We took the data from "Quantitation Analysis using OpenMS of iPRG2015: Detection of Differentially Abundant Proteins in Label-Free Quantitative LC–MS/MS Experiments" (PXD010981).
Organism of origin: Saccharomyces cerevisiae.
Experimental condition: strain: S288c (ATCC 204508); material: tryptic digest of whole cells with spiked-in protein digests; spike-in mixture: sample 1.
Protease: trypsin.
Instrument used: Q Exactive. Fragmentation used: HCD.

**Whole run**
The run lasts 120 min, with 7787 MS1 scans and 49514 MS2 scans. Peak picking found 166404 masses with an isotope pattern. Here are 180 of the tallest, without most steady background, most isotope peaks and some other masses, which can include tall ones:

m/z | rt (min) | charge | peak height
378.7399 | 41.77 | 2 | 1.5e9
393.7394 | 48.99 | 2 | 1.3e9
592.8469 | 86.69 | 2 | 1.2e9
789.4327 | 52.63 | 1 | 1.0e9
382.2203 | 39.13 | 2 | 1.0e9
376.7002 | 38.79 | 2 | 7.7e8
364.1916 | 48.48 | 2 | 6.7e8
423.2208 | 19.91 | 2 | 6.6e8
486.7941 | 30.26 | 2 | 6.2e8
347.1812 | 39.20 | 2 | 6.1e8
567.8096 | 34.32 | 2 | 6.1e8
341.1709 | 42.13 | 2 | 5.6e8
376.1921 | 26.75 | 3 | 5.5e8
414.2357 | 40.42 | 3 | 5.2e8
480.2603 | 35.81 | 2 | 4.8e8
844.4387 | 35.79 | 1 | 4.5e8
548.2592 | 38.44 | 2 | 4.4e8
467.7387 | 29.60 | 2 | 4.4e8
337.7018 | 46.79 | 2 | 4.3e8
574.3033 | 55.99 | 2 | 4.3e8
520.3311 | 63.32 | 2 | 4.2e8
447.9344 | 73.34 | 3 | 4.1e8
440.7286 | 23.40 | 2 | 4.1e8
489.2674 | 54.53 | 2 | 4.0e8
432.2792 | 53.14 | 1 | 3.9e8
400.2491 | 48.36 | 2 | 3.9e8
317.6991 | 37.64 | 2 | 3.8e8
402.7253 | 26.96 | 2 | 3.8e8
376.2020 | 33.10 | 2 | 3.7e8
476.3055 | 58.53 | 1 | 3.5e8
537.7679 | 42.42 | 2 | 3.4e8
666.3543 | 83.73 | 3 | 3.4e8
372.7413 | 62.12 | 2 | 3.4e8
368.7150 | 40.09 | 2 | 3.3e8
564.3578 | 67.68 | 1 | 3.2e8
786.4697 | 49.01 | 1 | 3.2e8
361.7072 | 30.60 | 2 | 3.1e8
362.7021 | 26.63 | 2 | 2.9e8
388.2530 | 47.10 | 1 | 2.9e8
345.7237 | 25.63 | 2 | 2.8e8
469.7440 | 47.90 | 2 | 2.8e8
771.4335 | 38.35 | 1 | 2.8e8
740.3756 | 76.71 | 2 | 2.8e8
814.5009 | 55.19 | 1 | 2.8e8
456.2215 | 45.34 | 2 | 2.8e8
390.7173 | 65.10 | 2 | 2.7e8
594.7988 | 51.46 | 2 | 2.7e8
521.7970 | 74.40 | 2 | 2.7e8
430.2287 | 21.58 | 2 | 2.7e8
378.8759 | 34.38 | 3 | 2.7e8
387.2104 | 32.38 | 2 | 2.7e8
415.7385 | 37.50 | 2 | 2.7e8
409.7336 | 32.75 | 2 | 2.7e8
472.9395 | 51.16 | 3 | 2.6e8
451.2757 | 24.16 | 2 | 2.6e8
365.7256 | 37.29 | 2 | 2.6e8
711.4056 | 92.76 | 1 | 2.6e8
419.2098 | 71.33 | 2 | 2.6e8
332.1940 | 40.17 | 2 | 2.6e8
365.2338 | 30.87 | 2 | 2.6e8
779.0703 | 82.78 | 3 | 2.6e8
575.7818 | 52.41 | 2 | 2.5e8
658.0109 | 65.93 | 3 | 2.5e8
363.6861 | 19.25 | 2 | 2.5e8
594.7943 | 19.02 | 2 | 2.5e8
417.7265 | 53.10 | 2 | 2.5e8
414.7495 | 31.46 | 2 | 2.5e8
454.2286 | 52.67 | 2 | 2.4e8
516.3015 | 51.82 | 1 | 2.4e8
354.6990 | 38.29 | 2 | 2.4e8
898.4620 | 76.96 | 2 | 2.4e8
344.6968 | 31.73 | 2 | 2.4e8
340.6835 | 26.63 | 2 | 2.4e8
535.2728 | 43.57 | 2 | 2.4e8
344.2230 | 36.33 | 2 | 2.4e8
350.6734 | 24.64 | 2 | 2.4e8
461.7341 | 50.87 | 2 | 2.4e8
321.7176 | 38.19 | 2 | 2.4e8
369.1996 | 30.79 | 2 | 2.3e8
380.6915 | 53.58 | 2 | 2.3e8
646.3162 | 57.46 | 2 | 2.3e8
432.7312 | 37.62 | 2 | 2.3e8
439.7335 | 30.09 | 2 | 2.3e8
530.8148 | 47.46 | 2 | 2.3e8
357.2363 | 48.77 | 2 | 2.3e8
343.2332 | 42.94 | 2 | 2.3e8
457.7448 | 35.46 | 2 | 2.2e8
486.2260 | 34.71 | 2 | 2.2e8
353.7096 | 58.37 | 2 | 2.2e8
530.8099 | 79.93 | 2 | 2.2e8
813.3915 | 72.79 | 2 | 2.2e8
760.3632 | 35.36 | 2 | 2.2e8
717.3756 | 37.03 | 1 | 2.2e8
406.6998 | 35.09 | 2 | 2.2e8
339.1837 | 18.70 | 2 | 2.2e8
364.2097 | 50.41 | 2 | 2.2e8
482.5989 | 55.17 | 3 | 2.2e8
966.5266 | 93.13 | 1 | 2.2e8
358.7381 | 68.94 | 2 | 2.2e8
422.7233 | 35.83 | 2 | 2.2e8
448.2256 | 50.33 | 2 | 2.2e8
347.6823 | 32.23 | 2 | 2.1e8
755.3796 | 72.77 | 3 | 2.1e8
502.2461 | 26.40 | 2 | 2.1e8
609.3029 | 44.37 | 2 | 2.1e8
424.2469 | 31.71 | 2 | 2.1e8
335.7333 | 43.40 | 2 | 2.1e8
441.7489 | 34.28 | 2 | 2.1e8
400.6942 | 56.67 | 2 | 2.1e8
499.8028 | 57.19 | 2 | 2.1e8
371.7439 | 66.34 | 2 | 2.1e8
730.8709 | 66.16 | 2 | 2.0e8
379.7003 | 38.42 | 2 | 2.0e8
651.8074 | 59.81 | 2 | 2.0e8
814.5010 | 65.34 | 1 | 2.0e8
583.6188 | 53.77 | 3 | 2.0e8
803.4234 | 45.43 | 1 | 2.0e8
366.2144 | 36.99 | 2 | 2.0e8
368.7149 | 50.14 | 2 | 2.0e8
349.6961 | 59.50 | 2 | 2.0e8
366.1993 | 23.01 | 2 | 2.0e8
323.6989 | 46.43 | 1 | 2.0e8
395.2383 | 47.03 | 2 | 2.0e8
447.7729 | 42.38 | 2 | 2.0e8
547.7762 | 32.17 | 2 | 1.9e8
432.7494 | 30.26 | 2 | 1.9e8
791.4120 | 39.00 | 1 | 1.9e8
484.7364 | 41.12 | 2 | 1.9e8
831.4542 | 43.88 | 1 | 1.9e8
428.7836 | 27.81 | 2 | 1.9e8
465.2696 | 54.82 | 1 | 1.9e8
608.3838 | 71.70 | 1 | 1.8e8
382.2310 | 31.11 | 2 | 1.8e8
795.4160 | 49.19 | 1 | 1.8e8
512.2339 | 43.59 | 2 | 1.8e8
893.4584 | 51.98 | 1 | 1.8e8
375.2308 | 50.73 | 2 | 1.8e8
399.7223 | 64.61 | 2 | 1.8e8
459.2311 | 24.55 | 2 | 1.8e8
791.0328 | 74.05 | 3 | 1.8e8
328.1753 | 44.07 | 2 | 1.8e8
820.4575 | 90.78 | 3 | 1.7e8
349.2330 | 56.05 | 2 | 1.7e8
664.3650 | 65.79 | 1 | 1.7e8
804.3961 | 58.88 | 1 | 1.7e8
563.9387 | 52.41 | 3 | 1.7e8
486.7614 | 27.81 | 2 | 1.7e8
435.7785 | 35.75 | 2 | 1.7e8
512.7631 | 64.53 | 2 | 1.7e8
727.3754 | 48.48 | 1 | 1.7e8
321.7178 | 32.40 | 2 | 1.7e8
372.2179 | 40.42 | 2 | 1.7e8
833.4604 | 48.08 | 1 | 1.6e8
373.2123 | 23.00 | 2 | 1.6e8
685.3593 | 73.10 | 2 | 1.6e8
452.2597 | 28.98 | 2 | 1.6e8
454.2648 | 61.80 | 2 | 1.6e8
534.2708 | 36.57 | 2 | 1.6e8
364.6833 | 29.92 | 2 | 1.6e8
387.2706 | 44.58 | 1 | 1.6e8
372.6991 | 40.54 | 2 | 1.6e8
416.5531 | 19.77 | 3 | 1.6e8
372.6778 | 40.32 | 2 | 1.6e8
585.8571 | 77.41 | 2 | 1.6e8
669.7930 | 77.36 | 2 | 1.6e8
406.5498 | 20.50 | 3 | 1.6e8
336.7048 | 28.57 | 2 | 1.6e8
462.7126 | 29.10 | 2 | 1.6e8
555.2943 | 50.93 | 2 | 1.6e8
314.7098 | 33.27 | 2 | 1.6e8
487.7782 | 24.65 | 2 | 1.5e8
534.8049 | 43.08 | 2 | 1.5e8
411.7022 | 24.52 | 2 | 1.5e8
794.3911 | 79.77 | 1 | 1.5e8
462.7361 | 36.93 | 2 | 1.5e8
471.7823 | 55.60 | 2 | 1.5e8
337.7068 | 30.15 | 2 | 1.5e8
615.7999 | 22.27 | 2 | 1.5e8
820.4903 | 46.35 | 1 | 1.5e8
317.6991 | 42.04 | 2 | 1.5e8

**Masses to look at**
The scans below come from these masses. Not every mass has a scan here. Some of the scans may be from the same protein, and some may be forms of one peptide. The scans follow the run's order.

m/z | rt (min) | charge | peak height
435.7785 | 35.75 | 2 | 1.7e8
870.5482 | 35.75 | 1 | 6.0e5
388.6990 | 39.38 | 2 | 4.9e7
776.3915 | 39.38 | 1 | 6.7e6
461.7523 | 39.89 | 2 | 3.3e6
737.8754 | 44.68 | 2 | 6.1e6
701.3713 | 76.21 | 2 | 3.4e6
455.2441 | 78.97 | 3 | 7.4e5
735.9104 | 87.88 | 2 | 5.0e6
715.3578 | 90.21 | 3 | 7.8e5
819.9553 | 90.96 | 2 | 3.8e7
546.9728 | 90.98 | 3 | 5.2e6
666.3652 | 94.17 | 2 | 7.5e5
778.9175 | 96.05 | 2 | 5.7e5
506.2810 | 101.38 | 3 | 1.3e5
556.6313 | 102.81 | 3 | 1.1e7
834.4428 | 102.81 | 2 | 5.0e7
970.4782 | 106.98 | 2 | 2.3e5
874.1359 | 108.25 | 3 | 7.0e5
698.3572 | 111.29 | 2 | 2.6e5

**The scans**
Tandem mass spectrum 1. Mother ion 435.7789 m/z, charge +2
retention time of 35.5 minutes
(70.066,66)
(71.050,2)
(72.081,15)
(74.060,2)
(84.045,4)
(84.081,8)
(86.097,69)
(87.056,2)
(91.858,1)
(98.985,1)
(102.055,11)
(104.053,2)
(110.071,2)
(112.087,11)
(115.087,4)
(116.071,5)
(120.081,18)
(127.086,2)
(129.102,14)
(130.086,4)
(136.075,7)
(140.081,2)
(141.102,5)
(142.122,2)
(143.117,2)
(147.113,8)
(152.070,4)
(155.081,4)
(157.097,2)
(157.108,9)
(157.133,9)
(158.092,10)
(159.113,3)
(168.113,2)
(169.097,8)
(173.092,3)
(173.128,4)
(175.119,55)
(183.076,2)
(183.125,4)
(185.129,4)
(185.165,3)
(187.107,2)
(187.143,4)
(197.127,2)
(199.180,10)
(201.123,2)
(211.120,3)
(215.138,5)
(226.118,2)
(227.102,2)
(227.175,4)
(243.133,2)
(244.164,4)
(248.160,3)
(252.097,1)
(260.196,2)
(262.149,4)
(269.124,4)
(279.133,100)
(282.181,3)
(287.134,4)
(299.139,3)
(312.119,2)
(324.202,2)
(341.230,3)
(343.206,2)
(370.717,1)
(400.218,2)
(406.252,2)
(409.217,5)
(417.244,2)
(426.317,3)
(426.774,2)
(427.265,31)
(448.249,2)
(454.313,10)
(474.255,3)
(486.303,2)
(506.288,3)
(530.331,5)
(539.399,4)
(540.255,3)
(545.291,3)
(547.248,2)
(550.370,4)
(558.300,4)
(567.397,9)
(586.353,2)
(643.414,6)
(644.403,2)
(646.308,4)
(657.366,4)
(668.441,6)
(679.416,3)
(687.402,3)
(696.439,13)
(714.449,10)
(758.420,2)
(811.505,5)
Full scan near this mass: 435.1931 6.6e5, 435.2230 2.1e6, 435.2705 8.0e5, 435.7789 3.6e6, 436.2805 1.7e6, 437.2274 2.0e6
Annotated peaks: immonium L/I at 86.10, y1 at 175.12, precursor-NH3++ at 427.27, b6 at 696.44, immonium E at 102.06, immonium R-NH3 at 112.09, y6 at 714.45, y1-NH3 at 158.09, b4 at 454.31, b5 at 567.40, y1-H2O at 157.11, y5 at 643.41, a6 at 668.44, y4 at 530.33, immonium E-H2O at 84.05, b5-NH3 at 550.37, a5 at 539.40, y2-NH3 at 287.13, b2-NH3 at 211.12, a4 at 426.32, b3 at 341.23, b6-NH3 at 679.42, y3-NH3 at 400.22, y3 at 417.24, b3-NH3 at 324.20, precursor-H2O++ at 426.77
Likeliest peptide: RAIILER
ID confidence: almost certain

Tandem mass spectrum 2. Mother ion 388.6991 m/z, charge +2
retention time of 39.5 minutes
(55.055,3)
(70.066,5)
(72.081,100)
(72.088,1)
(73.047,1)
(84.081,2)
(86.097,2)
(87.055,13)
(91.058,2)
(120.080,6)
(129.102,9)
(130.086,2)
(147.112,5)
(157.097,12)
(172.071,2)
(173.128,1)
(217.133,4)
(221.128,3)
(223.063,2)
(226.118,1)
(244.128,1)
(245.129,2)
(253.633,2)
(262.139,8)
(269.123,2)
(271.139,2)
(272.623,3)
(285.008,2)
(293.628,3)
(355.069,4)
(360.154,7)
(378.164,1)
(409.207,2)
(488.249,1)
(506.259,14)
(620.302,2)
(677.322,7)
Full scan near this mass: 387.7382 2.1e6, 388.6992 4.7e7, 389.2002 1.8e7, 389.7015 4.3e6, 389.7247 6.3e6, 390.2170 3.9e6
Annotated peaks: immonium V at 72.08, y4 at 506.26, immonium N at 87.06, b2 at 157.10, a2 at 129.10, y2 at 262.14, y6 at 677.32, PFD internal at 360.15, immonium F at 120.08, y1 at 147.11, immonium P at 70.07, PF-CO internal at 217.13, immonium K-NH3 at 84.08, y3 at 409.21, y5 at 620.30, b3 at 271.14, y1-NH3 at 130.09, y4++ at 253.63, GN internal at 172.07, GNP internal at 269.12, PF internal at 245.13, y4-H2O at 488.25, y2-H2O at 244.13
Likeliest peptide: VGNPFDK
ID confidence: almost certain

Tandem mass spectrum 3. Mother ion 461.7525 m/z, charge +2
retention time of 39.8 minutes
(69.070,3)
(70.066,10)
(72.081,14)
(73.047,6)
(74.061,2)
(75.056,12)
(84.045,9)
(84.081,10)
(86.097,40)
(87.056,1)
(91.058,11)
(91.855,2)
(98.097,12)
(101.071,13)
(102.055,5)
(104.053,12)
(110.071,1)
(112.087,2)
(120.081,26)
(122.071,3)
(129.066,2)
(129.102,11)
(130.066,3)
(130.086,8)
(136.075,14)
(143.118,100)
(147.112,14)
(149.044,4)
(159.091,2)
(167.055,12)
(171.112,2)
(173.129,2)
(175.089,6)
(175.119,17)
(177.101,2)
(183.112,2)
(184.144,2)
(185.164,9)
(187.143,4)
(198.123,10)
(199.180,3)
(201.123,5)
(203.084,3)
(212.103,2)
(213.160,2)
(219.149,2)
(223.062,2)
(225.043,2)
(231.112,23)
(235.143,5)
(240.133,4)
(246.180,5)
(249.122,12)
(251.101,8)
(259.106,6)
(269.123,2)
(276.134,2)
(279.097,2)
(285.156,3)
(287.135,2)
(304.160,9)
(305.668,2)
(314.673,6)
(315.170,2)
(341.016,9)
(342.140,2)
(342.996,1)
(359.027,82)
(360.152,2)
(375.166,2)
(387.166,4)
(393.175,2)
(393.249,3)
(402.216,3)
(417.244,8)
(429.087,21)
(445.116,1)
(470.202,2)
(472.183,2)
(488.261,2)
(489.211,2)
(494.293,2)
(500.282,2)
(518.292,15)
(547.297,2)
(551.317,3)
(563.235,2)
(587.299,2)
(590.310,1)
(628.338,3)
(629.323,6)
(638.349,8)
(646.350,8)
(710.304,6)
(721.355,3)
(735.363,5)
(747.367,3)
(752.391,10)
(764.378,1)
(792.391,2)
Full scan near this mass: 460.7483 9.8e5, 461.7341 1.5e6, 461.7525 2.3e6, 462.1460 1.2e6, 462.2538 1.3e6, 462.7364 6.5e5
Annotated peaks: a1 at 143.12, immonium L/I at 86.10, immonium F at 120.08, immonium V at 72.08, y1 at 147.11, y1-H2O at 129.10, y7 at 752.39, immonium K-NH3 at 84.08, y1-NH3 at 130.09, y6 at 638.35, y7-NH3 at 735.36, y2 at 246.18, y5 at 551.32, b2 at 285.16, y3 at 393.25, immonium T at 74.06, SGTF internal at 393.18, NSGT internal at 360.15, y4 at 494.29, b1 at 171.11, immonium N at 87.06
Likeliest peptide: [+57.0215]-INSGTFVK
ID confidence: more likely than not

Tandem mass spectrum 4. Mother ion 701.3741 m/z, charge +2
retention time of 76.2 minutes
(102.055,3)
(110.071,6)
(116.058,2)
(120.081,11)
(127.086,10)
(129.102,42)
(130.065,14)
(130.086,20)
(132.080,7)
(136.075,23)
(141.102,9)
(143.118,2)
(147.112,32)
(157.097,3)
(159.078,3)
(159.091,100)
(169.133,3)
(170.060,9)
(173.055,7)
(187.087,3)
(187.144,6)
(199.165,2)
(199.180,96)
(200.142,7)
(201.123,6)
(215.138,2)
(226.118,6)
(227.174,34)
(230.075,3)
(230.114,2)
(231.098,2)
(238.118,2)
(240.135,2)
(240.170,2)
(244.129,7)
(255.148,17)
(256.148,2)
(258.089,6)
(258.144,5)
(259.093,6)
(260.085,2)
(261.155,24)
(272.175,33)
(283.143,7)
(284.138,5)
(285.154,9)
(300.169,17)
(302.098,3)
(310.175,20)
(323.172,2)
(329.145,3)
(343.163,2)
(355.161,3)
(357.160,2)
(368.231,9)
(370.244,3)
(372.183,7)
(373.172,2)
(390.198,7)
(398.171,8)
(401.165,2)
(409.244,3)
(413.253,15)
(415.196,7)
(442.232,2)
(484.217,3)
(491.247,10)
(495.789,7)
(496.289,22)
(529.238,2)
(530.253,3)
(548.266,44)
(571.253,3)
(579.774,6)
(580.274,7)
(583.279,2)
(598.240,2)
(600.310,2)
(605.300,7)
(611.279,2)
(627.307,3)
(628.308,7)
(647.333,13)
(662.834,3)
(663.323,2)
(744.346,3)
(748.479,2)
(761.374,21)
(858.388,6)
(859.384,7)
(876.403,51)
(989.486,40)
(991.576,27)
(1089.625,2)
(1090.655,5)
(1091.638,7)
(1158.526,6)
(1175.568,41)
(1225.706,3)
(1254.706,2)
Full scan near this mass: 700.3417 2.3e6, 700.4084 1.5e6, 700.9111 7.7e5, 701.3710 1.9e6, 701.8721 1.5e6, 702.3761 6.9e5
Annotated peaks: immonium W at 159.09, a2 at 199.18, y8 at 876.40, y5 at 548.27, y1-H2O at 129.10, y10 at 1175.57, y9 at 989.49, b2 at 227.17, IW-CO internal at 272.18, y1 at 147.11, y2 at 261.16, y7 at 761.37, y1-NH3 at 130.09, IW internal at 300.17, b3 at 413.25, y6 at 647.33, y4 at 491.25, y10-NH3++ M+1 at 580.27, y8-NH3 at 859.38, y3-H2O at 372.18, y2-NH3 at 244.13, y3 at 390.20, WLD internal at 415.20, y8-H2O at 858.39, y10-NH3++ at 579.77, VGT internal at 258.14, DNV internal at 329.15, y5-H2O at 530.25, VG internal at 157.10, DN internal at 230.08, y7-NH3 at 744.35, immonium E at 102.06, y3-NH3 at 373.17, TE internal at 231.10, WLDN internal at 529.24, VGT-H2O internal at 240.14, LDN internal at 343.16, LDNV internal at 442.23
Likeliest peptide: IIWLDNVGTENK
ID confidence: almost certain

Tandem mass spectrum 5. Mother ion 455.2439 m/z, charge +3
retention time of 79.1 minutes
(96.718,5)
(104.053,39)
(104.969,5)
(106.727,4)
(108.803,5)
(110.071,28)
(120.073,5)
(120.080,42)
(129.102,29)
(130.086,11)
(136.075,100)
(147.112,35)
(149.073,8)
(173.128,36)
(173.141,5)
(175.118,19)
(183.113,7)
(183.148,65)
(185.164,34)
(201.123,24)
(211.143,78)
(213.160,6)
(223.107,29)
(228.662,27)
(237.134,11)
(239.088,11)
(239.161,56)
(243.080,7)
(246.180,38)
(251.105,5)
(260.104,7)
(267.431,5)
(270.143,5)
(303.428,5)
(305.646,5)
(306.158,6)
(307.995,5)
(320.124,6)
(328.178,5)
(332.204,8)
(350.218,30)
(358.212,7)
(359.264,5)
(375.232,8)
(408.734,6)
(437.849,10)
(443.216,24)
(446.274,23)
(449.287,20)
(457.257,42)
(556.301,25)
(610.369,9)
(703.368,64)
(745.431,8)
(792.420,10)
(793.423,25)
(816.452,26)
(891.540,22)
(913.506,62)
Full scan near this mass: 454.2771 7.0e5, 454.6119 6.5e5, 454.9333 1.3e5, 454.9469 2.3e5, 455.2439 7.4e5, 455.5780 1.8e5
Annotated peaks: immonium Y at 136.08, PL internal at 211.14, PL-CO internal at 183.15, y5 at 703.37, y7 at 913.51, immonium F at 120.08, y7++ at 457.26, immonium M at 104.05, a2 at 173.13, immonium H at 110.07, y6 at 816.45, y4 at 556.30, y3 at 443.22, b2 at 201.12, y1 at 175.12, b2-H2O at 183.11, PLF internal at 358.21, y2 at 306.16, y6++ at 408.73, b3-H2O at 270.14
Likeliest peptide: LSSYPLFLHMR
ID confidence: almost certain

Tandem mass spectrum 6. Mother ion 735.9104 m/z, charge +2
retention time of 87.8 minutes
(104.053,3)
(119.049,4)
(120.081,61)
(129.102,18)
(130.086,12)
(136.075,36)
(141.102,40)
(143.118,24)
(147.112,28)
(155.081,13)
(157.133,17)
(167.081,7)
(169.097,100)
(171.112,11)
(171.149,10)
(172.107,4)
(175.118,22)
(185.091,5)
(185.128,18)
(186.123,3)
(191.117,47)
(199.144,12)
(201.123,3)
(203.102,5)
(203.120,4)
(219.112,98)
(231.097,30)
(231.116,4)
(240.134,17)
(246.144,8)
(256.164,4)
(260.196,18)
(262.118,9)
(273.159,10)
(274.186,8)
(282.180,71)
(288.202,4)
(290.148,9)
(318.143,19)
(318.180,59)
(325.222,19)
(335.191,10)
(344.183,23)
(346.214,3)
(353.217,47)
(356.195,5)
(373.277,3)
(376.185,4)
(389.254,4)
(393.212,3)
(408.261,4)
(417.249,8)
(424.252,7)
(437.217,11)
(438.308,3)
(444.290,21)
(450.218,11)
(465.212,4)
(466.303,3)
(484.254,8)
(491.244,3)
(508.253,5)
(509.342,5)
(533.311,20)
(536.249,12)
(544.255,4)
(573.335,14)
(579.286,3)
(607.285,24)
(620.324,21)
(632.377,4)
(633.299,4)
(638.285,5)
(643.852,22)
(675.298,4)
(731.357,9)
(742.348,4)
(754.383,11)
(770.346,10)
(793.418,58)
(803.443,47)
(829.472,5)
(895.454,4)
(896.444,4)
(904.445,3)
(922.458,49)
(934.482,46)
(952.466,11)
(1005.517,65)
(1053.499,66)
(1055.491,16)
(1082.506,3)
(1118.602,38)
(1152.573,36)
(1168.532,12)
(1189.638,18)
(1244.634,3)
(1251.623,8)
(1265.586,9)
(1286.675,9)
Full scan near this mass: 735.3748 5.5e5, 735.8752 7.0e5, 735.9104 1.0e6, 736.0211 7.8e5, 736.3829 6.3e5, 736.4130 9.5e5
Annotated peaks: b3 at 282.18, y9 at 1005.52, b4 at 353.22, y7 at 803.44, y8 at 934.48, y10 at 1118.60, y1 at 147.11, y12++ at 643.85, y4 at 533.31, a4 at 325.22, b2 at 185.13, y2 at 260.20, y1-H2O at 129.10, y11 at 1189.64, APA internal at 240.13, a2 at 157.13, y1-NH3 at 130.09, PALAM internal at 484.25, y5 at 632.38, ALA internal at 256.16, b5 at 466.30, y3 at 373.28, a5 at 438.31, immonium M at 104.05
Likeliest peptide: IAPALAMGNVC[+57.0215]ILK
ID confidence: almost certain

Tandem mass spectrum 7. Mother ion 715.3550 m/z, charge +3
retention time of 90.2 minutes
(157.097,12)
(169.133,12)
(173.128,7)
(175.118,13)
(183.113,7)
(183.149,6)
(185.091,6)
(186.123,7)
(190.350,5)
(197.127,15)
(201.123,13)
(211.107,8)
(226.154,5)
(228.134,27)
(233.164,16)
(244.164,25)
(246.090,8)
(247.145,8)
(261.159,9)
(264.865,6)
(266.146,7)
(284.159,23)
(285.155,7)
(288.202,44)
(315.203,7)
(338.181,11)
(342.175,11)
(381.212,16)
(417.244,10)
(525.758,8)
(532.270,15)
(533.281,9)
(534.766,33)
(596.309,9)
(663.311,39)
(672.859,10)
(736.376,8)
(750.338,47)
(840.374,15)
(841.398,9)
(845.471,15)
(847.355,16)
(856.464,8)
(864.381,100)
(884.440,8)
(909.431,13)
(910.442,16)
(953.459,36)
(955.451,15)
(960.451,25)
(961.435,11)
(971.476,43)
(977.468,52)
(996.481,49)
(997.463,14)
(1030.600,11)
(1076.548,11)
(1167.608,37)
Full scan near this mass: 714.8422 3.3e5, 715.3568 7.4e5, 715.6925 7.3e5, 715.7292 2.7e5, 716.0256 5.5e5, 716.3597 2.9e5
Annotated peaks: y7 at 864.38, y8 at 977.47, y6 at 750.34, y2 at 288.20, b9 at 971.48, y5 at 663.31, b9-H2O at 953.46, b10++ at 534.77, LN internal at 228.13, y8-NH3 at 960.45, SPV internal at 284.16, y7-NH3 at 847.36, a2 at 233.16, y4 at 532.27, PV internal at 197.13, y1 at 175.12, LS internal at 201.12, PV-CO internal at 169.13, SP-CO internal at 157.10, y3 at 417.24, b2 at 261.16, b8 at 884.44, b10-H2O++ at 525.76, LS-CO internal at 173.13, LS-H2O internal at 183.11, SP internal at 185.09
Likeliest peptide: IFC[+57.0215]VHGGLSPVLNSMDEIR
ID confidence: almost certain

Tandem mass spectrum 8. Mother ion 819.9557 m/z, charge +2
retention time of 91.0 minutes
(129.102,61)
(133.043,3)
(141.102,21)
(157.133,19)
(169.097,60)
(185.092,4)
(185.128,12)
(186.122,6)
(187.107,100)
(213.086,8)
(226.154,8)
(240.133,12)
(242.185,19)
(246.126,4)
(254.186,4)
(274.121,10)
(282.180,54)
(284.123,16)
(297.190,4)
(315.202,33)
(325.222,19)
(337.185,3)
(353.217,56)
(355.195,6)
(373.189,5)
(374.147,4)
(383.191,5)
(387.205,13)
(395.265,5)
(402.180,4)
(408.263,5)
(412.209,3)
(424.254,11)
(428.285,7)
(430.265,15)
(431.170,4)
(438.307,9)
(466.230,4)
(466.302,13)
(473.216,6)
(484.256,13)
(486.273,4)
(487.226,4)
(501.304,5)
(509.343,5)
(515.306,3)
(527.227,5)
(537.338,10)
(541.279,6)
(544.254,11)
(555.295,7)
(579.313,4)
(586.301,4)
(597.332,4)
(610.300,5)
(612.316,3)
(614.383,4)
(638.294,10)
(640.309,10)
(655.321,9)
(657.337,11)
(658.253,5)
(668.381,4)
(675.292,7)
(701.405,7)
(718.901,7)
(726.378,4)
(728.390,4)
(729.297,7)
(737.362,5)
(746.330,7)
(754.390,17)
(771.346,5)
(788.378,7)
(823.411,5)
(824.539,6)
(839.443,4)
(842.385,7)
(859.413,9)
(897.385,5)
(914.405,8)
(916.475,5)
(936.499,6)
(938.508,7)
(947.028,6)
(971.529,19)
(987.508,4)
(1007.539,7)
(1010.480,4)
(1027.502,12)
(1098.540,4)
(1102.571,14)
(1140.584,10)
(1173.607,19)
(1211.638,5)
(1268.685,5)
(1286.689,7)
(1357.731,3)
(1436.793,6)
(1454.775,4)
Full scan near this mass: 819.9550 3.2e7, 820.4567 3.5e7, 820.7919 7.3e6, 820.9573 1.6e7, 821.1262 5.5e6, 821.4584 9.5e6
Compared with scan 6, the neutral mass is about 168.09 Da heavier. Recurring here: that scan's b2, b3, b4 and b5. Shifted by that mass: scan 6's y1 to 315.20 (y3 here), y2 to 428.29 (y4 here), y4 to 701.41 (y6 here), y7 to 971.53 (y9 here), y8 to 1102.57 (y10 here).
Annotated peaks: y2 at 187.11, y2-H2O at 169.10, b4 at 353.22, b3 at 282.18, y3 at 315.20, a4 at 325.22, a2 at 157.13, y9 at 971.53, y11 at 1173.61, y10 at 1102.57, b5 at 466.30, PALAM internal at 484.26, C[+57.0215]IL internal at 387.21, b2 at 185.13, APA internal at 240.13, b6 at 537.34, a5 at 438.31, y6 at 701.41, y12 at 1286.69, b10 at 938.51, y4 at 428.29, PALAMG internal at 541.28, VC[+57.0215]I internal at 373.19, a6 at 509.34, b7 at 668.38, y3-H2O at 297.19, b9 at 839.44, NVC[+57.0215] internal at 374.15, b11 at 1098.54, MGNV internal at 402.18, GNVC[+57.0215] internal at 431.17, a3 at 254.19, y9++ at 486.27, y14 at 1454.78, y13 at 1357.73, immonium C(cam) at 133.04
Likeliest peptide: IAPALAMGNVC[+57.0215]ILKPA
ID confidence: almost certain

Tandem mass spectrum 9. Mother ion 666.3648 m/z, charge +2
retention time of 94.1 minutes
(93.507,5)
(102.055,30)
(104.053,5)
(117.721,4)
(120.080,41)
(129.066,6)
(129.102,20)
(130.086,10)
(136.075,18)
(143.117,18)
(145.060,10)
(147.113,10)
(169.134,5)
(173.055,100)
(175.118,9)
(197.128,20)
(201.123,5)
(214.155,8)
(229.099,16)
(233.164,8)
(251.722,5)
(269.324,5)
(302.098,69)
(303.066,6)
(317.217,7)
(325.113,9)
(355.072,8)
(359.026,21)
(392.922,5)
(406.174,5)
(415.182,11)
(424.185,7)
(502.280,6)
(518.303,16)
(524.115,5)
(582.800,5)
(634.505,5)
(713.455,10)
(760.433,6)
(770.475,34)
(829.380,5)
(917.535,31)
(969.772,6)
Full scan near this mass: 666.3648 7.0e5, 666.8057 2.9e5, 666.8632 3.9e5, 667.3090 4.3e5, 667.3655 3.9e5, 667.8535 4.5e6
Annotated peaks: b1 at 173.06, b2 at 302.10, immonium F at 120.08, y8 at 770.48, y9 at 917.54, immonium E at 102.06, PV internal at 197.13, y1-H2O at 129.10, b3 at 415.18, a1 at 145.06, y1 at 147.11, y7 at 713.46, y1-NH3 at 130.09, y3 at 317.22, y2-NH3 at 201.12, PV-CO internal at 169.13
Likeliest peptide: [+43.0058]-EEIFGPVVTVAK
ID confidence: highly likely

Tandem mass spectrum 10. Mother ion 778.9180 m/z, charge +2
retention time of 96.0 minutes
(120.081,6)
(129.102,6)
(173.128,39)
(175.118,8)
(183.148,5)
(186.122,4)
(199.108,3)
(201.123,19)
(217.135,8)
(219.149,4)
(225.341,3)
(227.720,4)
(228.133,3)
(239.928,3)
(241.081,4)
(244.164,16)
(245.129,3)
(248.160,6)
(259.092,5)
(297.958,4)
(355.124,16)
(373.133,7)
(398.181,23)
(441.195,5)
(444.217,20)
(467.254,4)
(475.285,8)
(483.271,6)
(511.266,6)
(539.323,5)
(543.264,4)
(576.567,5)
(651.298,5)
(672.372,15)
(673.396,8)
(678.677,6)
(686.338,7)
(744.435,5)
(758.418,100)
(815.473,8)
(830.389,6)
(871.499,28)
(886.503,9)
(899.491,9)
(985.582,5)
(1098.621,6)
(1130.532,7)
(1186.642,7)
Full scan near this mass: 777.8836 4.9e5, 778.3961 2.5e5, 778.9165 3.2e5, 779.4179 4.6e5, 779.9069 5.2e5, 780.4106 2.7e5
Annotated peaks: y6 at 758.42, a2 at 173.13, y7 at 871.50, PWN internal at 398.18, b2 at 201.12, EEN-H2O internal at 355.12, y4 at 475.29, b6 at 686.34, EEN internal at 373.13, y9 at 1098.62, LPWN internal at 511.27, y2 at 248.16, y1-H2O at 129.10, b4-H2O at 441.20, EE internal at 259.09, EE-H2O internal at 241.08, NL internal at 228.13
Likeliest peptide: SLEENLLPWNITK
ID confidence: almost certain

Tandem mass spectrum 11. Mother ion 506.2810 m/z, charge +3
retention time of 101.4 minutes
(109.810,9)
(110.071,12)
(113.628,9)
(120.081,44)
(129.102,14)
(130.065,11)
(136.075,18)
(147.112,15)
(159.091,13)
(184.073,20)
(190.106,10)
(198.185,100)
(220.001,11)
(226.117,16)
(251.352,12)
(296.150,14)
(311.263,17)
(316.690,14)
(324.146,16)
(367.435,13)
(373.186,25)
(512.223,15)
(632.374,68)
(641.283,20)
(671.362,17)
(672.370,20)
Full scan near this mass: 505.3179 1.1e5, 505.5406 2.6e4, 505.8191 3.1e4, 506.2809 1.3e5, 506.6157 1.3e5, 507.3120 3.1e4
Annotated peaks: y5 at 632.37, immonium F at 120.08, PQF internal at 373.19, b5-H2O at 641.28, b2 at 324.15, PQ internal at 226.12, b4 at 512.22, y1 at 147.11, y1-H2O at 129.10, a2 at 296.15, y5++ at 316.69, immonium W at 159.09, immonium H at 110.07
Likeliest peptide: HWTSFILPQFLK
ID confidence: highly likely

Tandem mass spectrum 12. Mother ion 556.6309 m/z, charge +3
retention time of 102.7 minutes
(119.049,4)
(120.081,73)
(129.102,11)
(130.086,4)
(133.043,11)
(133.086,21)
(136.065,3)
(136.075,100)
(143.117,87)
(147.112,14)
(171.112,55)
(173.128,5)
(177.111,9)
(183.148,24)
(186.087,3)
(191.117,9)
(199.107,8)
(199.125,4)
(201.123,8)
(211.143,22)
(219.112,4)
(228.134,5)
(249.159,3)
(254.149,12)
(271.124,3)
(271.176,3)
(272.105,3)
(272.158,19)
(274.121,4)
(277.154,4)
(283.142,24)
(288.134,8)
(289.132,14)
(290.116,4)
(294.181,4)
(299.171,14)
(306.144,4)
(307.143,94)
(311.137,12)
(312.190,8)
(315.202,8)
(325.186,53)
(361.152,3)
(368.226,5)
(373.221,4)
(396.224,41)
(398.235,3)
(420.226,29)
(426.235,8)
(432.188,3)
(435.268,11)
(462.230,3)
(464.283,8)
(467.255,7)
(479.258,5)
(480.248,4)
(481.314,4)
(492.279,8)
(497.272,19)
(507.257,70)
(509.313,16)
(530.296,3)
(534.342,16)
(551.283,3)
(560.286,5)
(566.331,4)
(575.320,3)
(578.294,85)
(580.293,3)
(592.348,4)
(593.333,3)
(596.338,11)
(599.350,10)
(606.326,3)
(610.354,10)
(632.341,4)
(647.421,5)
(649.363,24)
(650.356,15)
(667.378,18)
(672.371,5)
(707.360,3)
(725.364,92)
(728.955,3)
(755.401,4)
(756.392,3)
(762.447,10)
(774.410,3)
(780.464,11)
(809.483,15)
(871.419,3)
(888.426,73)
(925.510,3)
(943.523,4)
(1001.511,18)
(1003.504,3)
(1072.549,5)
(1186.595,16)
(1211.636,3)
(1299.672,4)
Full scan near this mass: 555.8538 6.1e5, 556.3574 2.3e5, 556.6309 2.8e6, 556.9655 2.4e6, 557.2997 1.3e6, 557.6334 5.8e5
Annotated peaks: immonium Y at 136.08, y2 at 307.14, y6 at 725.36, a2 at 143.12, y5 at 578.29, y7 at 888.43, immonium F at 120.08, y4 at 507.26, b2 at 171.11, PLN internal at 325.19, PLNA internal at 396.22, y3 at 420.23, YF-CO internal at 283.14, b7-H2O at 649.36, PL-CO internal at 183.15, PL internal at 211.14, b3 at 272.16, y8 at 1001.51, b7 at 667.38, y10 at 1186.60, b7-NH3 at 650.36, LNA internal at 299.17, y2-H2O at 289.13, y1 at 147.11, b3-H2O at 254.15, YF internal at 311.14, immonium C(cam) at 133.04, b8 at 780.46, y1-H2O at 129.10, b6 at 596.34, b8-H2O at 762.45, FA-CO internal at 191.12, b5-H2O at 464.28, TPL internal at 312.19, TP internal at 199.11, VT internal at 201.12, TPLN internal at 426.24, FAS-H2O internal at 288.13, LN internal at 228.13, VT-CO internal at 173.13, y5-H2O at 560.29, PLNALY internal at 672.37, y9 at 1072.55, y1-NH3 at 130.09, LC[+57.0215] internal at 274.12, FA internal at 219.11, b9 at 943.52, LY internal at 277.15, TPL-H2O internal at 294.18, y11 at 1299.67, y2-NH3 at 290.12, FAS internal at 306.14, SLC[+57.0215] internal at 361.15, b9-H2O at 925.51, NA internal at 186.09, ASLC[+57.0215] internal at 432.19, NALY internal at 462.23, LY-CO internal at 249.16
Likeliest peptide: AVTPLNALYFASLC[+57.0215]K
ID confidence: almost certain

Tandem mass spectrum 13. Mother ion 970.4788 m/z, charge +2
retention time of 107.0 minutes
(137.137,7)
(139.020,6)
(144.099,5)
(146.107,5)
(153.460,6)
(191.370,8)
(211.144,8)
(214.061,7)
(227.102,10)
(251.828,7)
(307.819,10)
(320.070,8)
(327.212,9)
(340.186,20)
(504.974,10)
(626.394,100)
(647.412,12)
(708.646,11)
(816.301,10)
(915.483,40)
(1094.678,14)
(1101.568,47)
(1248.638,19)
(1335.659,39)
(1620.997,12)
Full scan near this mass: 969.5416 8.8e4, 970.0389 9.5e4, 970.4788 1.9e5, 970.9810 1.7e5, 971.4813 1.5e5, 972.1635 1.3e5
Annotated peaks: y5 at 626.39, y9 at 1101.57, y8 at 915.48, y11 at 1335.66, y10 at 1248.64, PL internal at 211.14
Likeliest peptide: LSEFQSFWSSDPLQIR
ID confidence: highly likely

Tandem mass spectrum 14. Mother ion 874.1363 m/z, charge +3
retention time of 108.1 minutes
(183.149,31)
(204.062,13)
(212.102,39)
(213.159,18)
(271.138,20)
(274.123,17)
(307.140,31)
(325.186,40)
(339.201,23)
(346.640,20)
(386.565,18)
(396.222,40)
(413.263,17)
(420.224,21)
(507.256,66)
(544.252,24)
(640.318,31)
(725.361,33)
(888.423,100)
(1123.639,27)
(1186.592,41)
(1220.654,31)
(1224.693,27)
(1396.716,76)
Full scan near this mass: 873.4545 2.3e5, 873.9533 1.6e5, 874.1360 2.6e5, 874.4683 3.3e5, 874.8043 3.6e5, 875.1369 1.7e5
Compared with scan 12, this peptide measures about 952.52 Da heavier. Shared peaks include that scan's y2, y3, y4, y6, y7 and y10. Shifted by that mass: that scan's b2 to 1123.64 (b11 here).
Annotated peaks: y7 at 888.42, y12 at 1396.72, y4 at 507.26, y10 at 1186.59, PLN internal at 325.19, PLNA internal at 396.22, y6 at 725.36, y2 at 307.14, b6-NH3 at 640.32, b11 at 1123.64, b5 at 544.25, PAAV internal at 339.20, y3 at 420.22, b3 at 271.14
Likeliest peptide: GNVC[+57.0215]ILKPAAVTPLNALYFASLC[+57.0215]K
ID confidence: highly likely

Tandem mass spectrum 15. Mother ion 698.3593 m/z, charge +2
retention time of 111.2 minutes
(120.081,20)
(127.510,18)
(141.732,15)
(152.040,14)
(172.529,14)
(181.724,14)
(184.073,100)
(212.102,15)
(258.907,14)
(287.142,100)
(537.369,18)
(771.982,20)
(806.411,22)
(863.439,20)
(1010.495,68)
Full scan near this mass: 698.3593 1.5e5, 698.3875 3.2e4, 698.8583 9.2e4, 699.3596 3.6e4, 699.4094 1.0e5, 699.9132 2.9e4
Annotated peaks: b2 at 287.14, y9 at 1010.50, y7 at 806.41, y8 at 863.44, immonium F at 120.08, PN internal at 212.10
Likeliest peptide: [+42.0106]-MLVFGPNSSFVR
ID confidence: highly likely

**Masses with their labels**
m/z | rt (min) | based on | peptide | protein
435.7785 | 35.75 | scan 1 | RAIILER | RPL7A (or a close relative)
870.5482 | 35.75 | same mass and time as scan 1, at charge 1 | RAIILER | RPL7A (or a close relative)
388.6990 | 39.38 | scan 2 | VGNPFDK | ALD6
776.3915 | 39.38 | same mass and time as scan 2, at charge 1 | VGNPFDK | ALD6
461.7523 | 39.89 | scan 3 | [+57.0215]-INSGTFVK (uncertain) | RPL7A (or a close relative), if the peptide is right
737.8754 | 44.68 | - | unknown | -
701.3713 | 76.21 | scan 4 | IIWLDNVGTENK | ENP2
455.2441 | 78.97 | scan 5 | LSSYPLFLHMR | YBL055C
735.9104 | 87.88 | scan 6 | IAPALAMGNVC[+57.0215]ILK | ALD6
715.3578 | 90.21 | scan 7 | IFC[+57.0215]VHGGLSPVLNSMDEIR | PPZ1 (or a close relative)
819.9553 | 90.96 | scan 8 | IAPALAMGNVC[+57.0215]ILKPA | ALD6
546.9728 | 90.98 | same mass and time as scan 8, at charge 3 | IAPALAMGNVC[+57.0215]ILKPA | ALD6
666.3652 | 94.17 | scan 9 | [+43.0058]-EEIFGPVVTVAK | ALD6
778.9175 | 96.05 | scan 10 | SLEENLLPWNITK | TAF1
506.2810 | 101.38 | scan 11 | HWTSFILPQFLK | KAP122
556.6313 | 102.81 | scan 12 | AVTPLNALYFASLC[+57.0215]K | ALD6
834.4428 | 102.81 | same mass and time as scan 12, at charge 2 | AVTPLNALYFASLC[+57.0215]K | ALD6
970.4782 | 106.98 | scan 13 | LSEFQSFWSSDPLQIR | KAP122
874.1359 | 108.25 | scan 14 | GNVC[+57.0215]ILKPAAVTPLNALYFASLC[+57.0215]K | ALD6
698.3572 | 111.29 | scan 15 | [+42.0106]-MLVFGPNSSFVR | MSN4

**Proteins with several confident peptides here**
- Scans 2, 6, 8, 9, 12 and 14: 6 peptides of Magnesium-activated aldehyde dehydrogenase, cytosolic (ALD6, P54115). These scans cover residues 183-213, 336-342 and 403-414 of its 500 residues.
- Scans 11 and 13: 2 peptides of Importin beta-like protein KAP122 (KAP122, P32767). These scans cover residues 786-801 and 938-949 of its 1081 residues.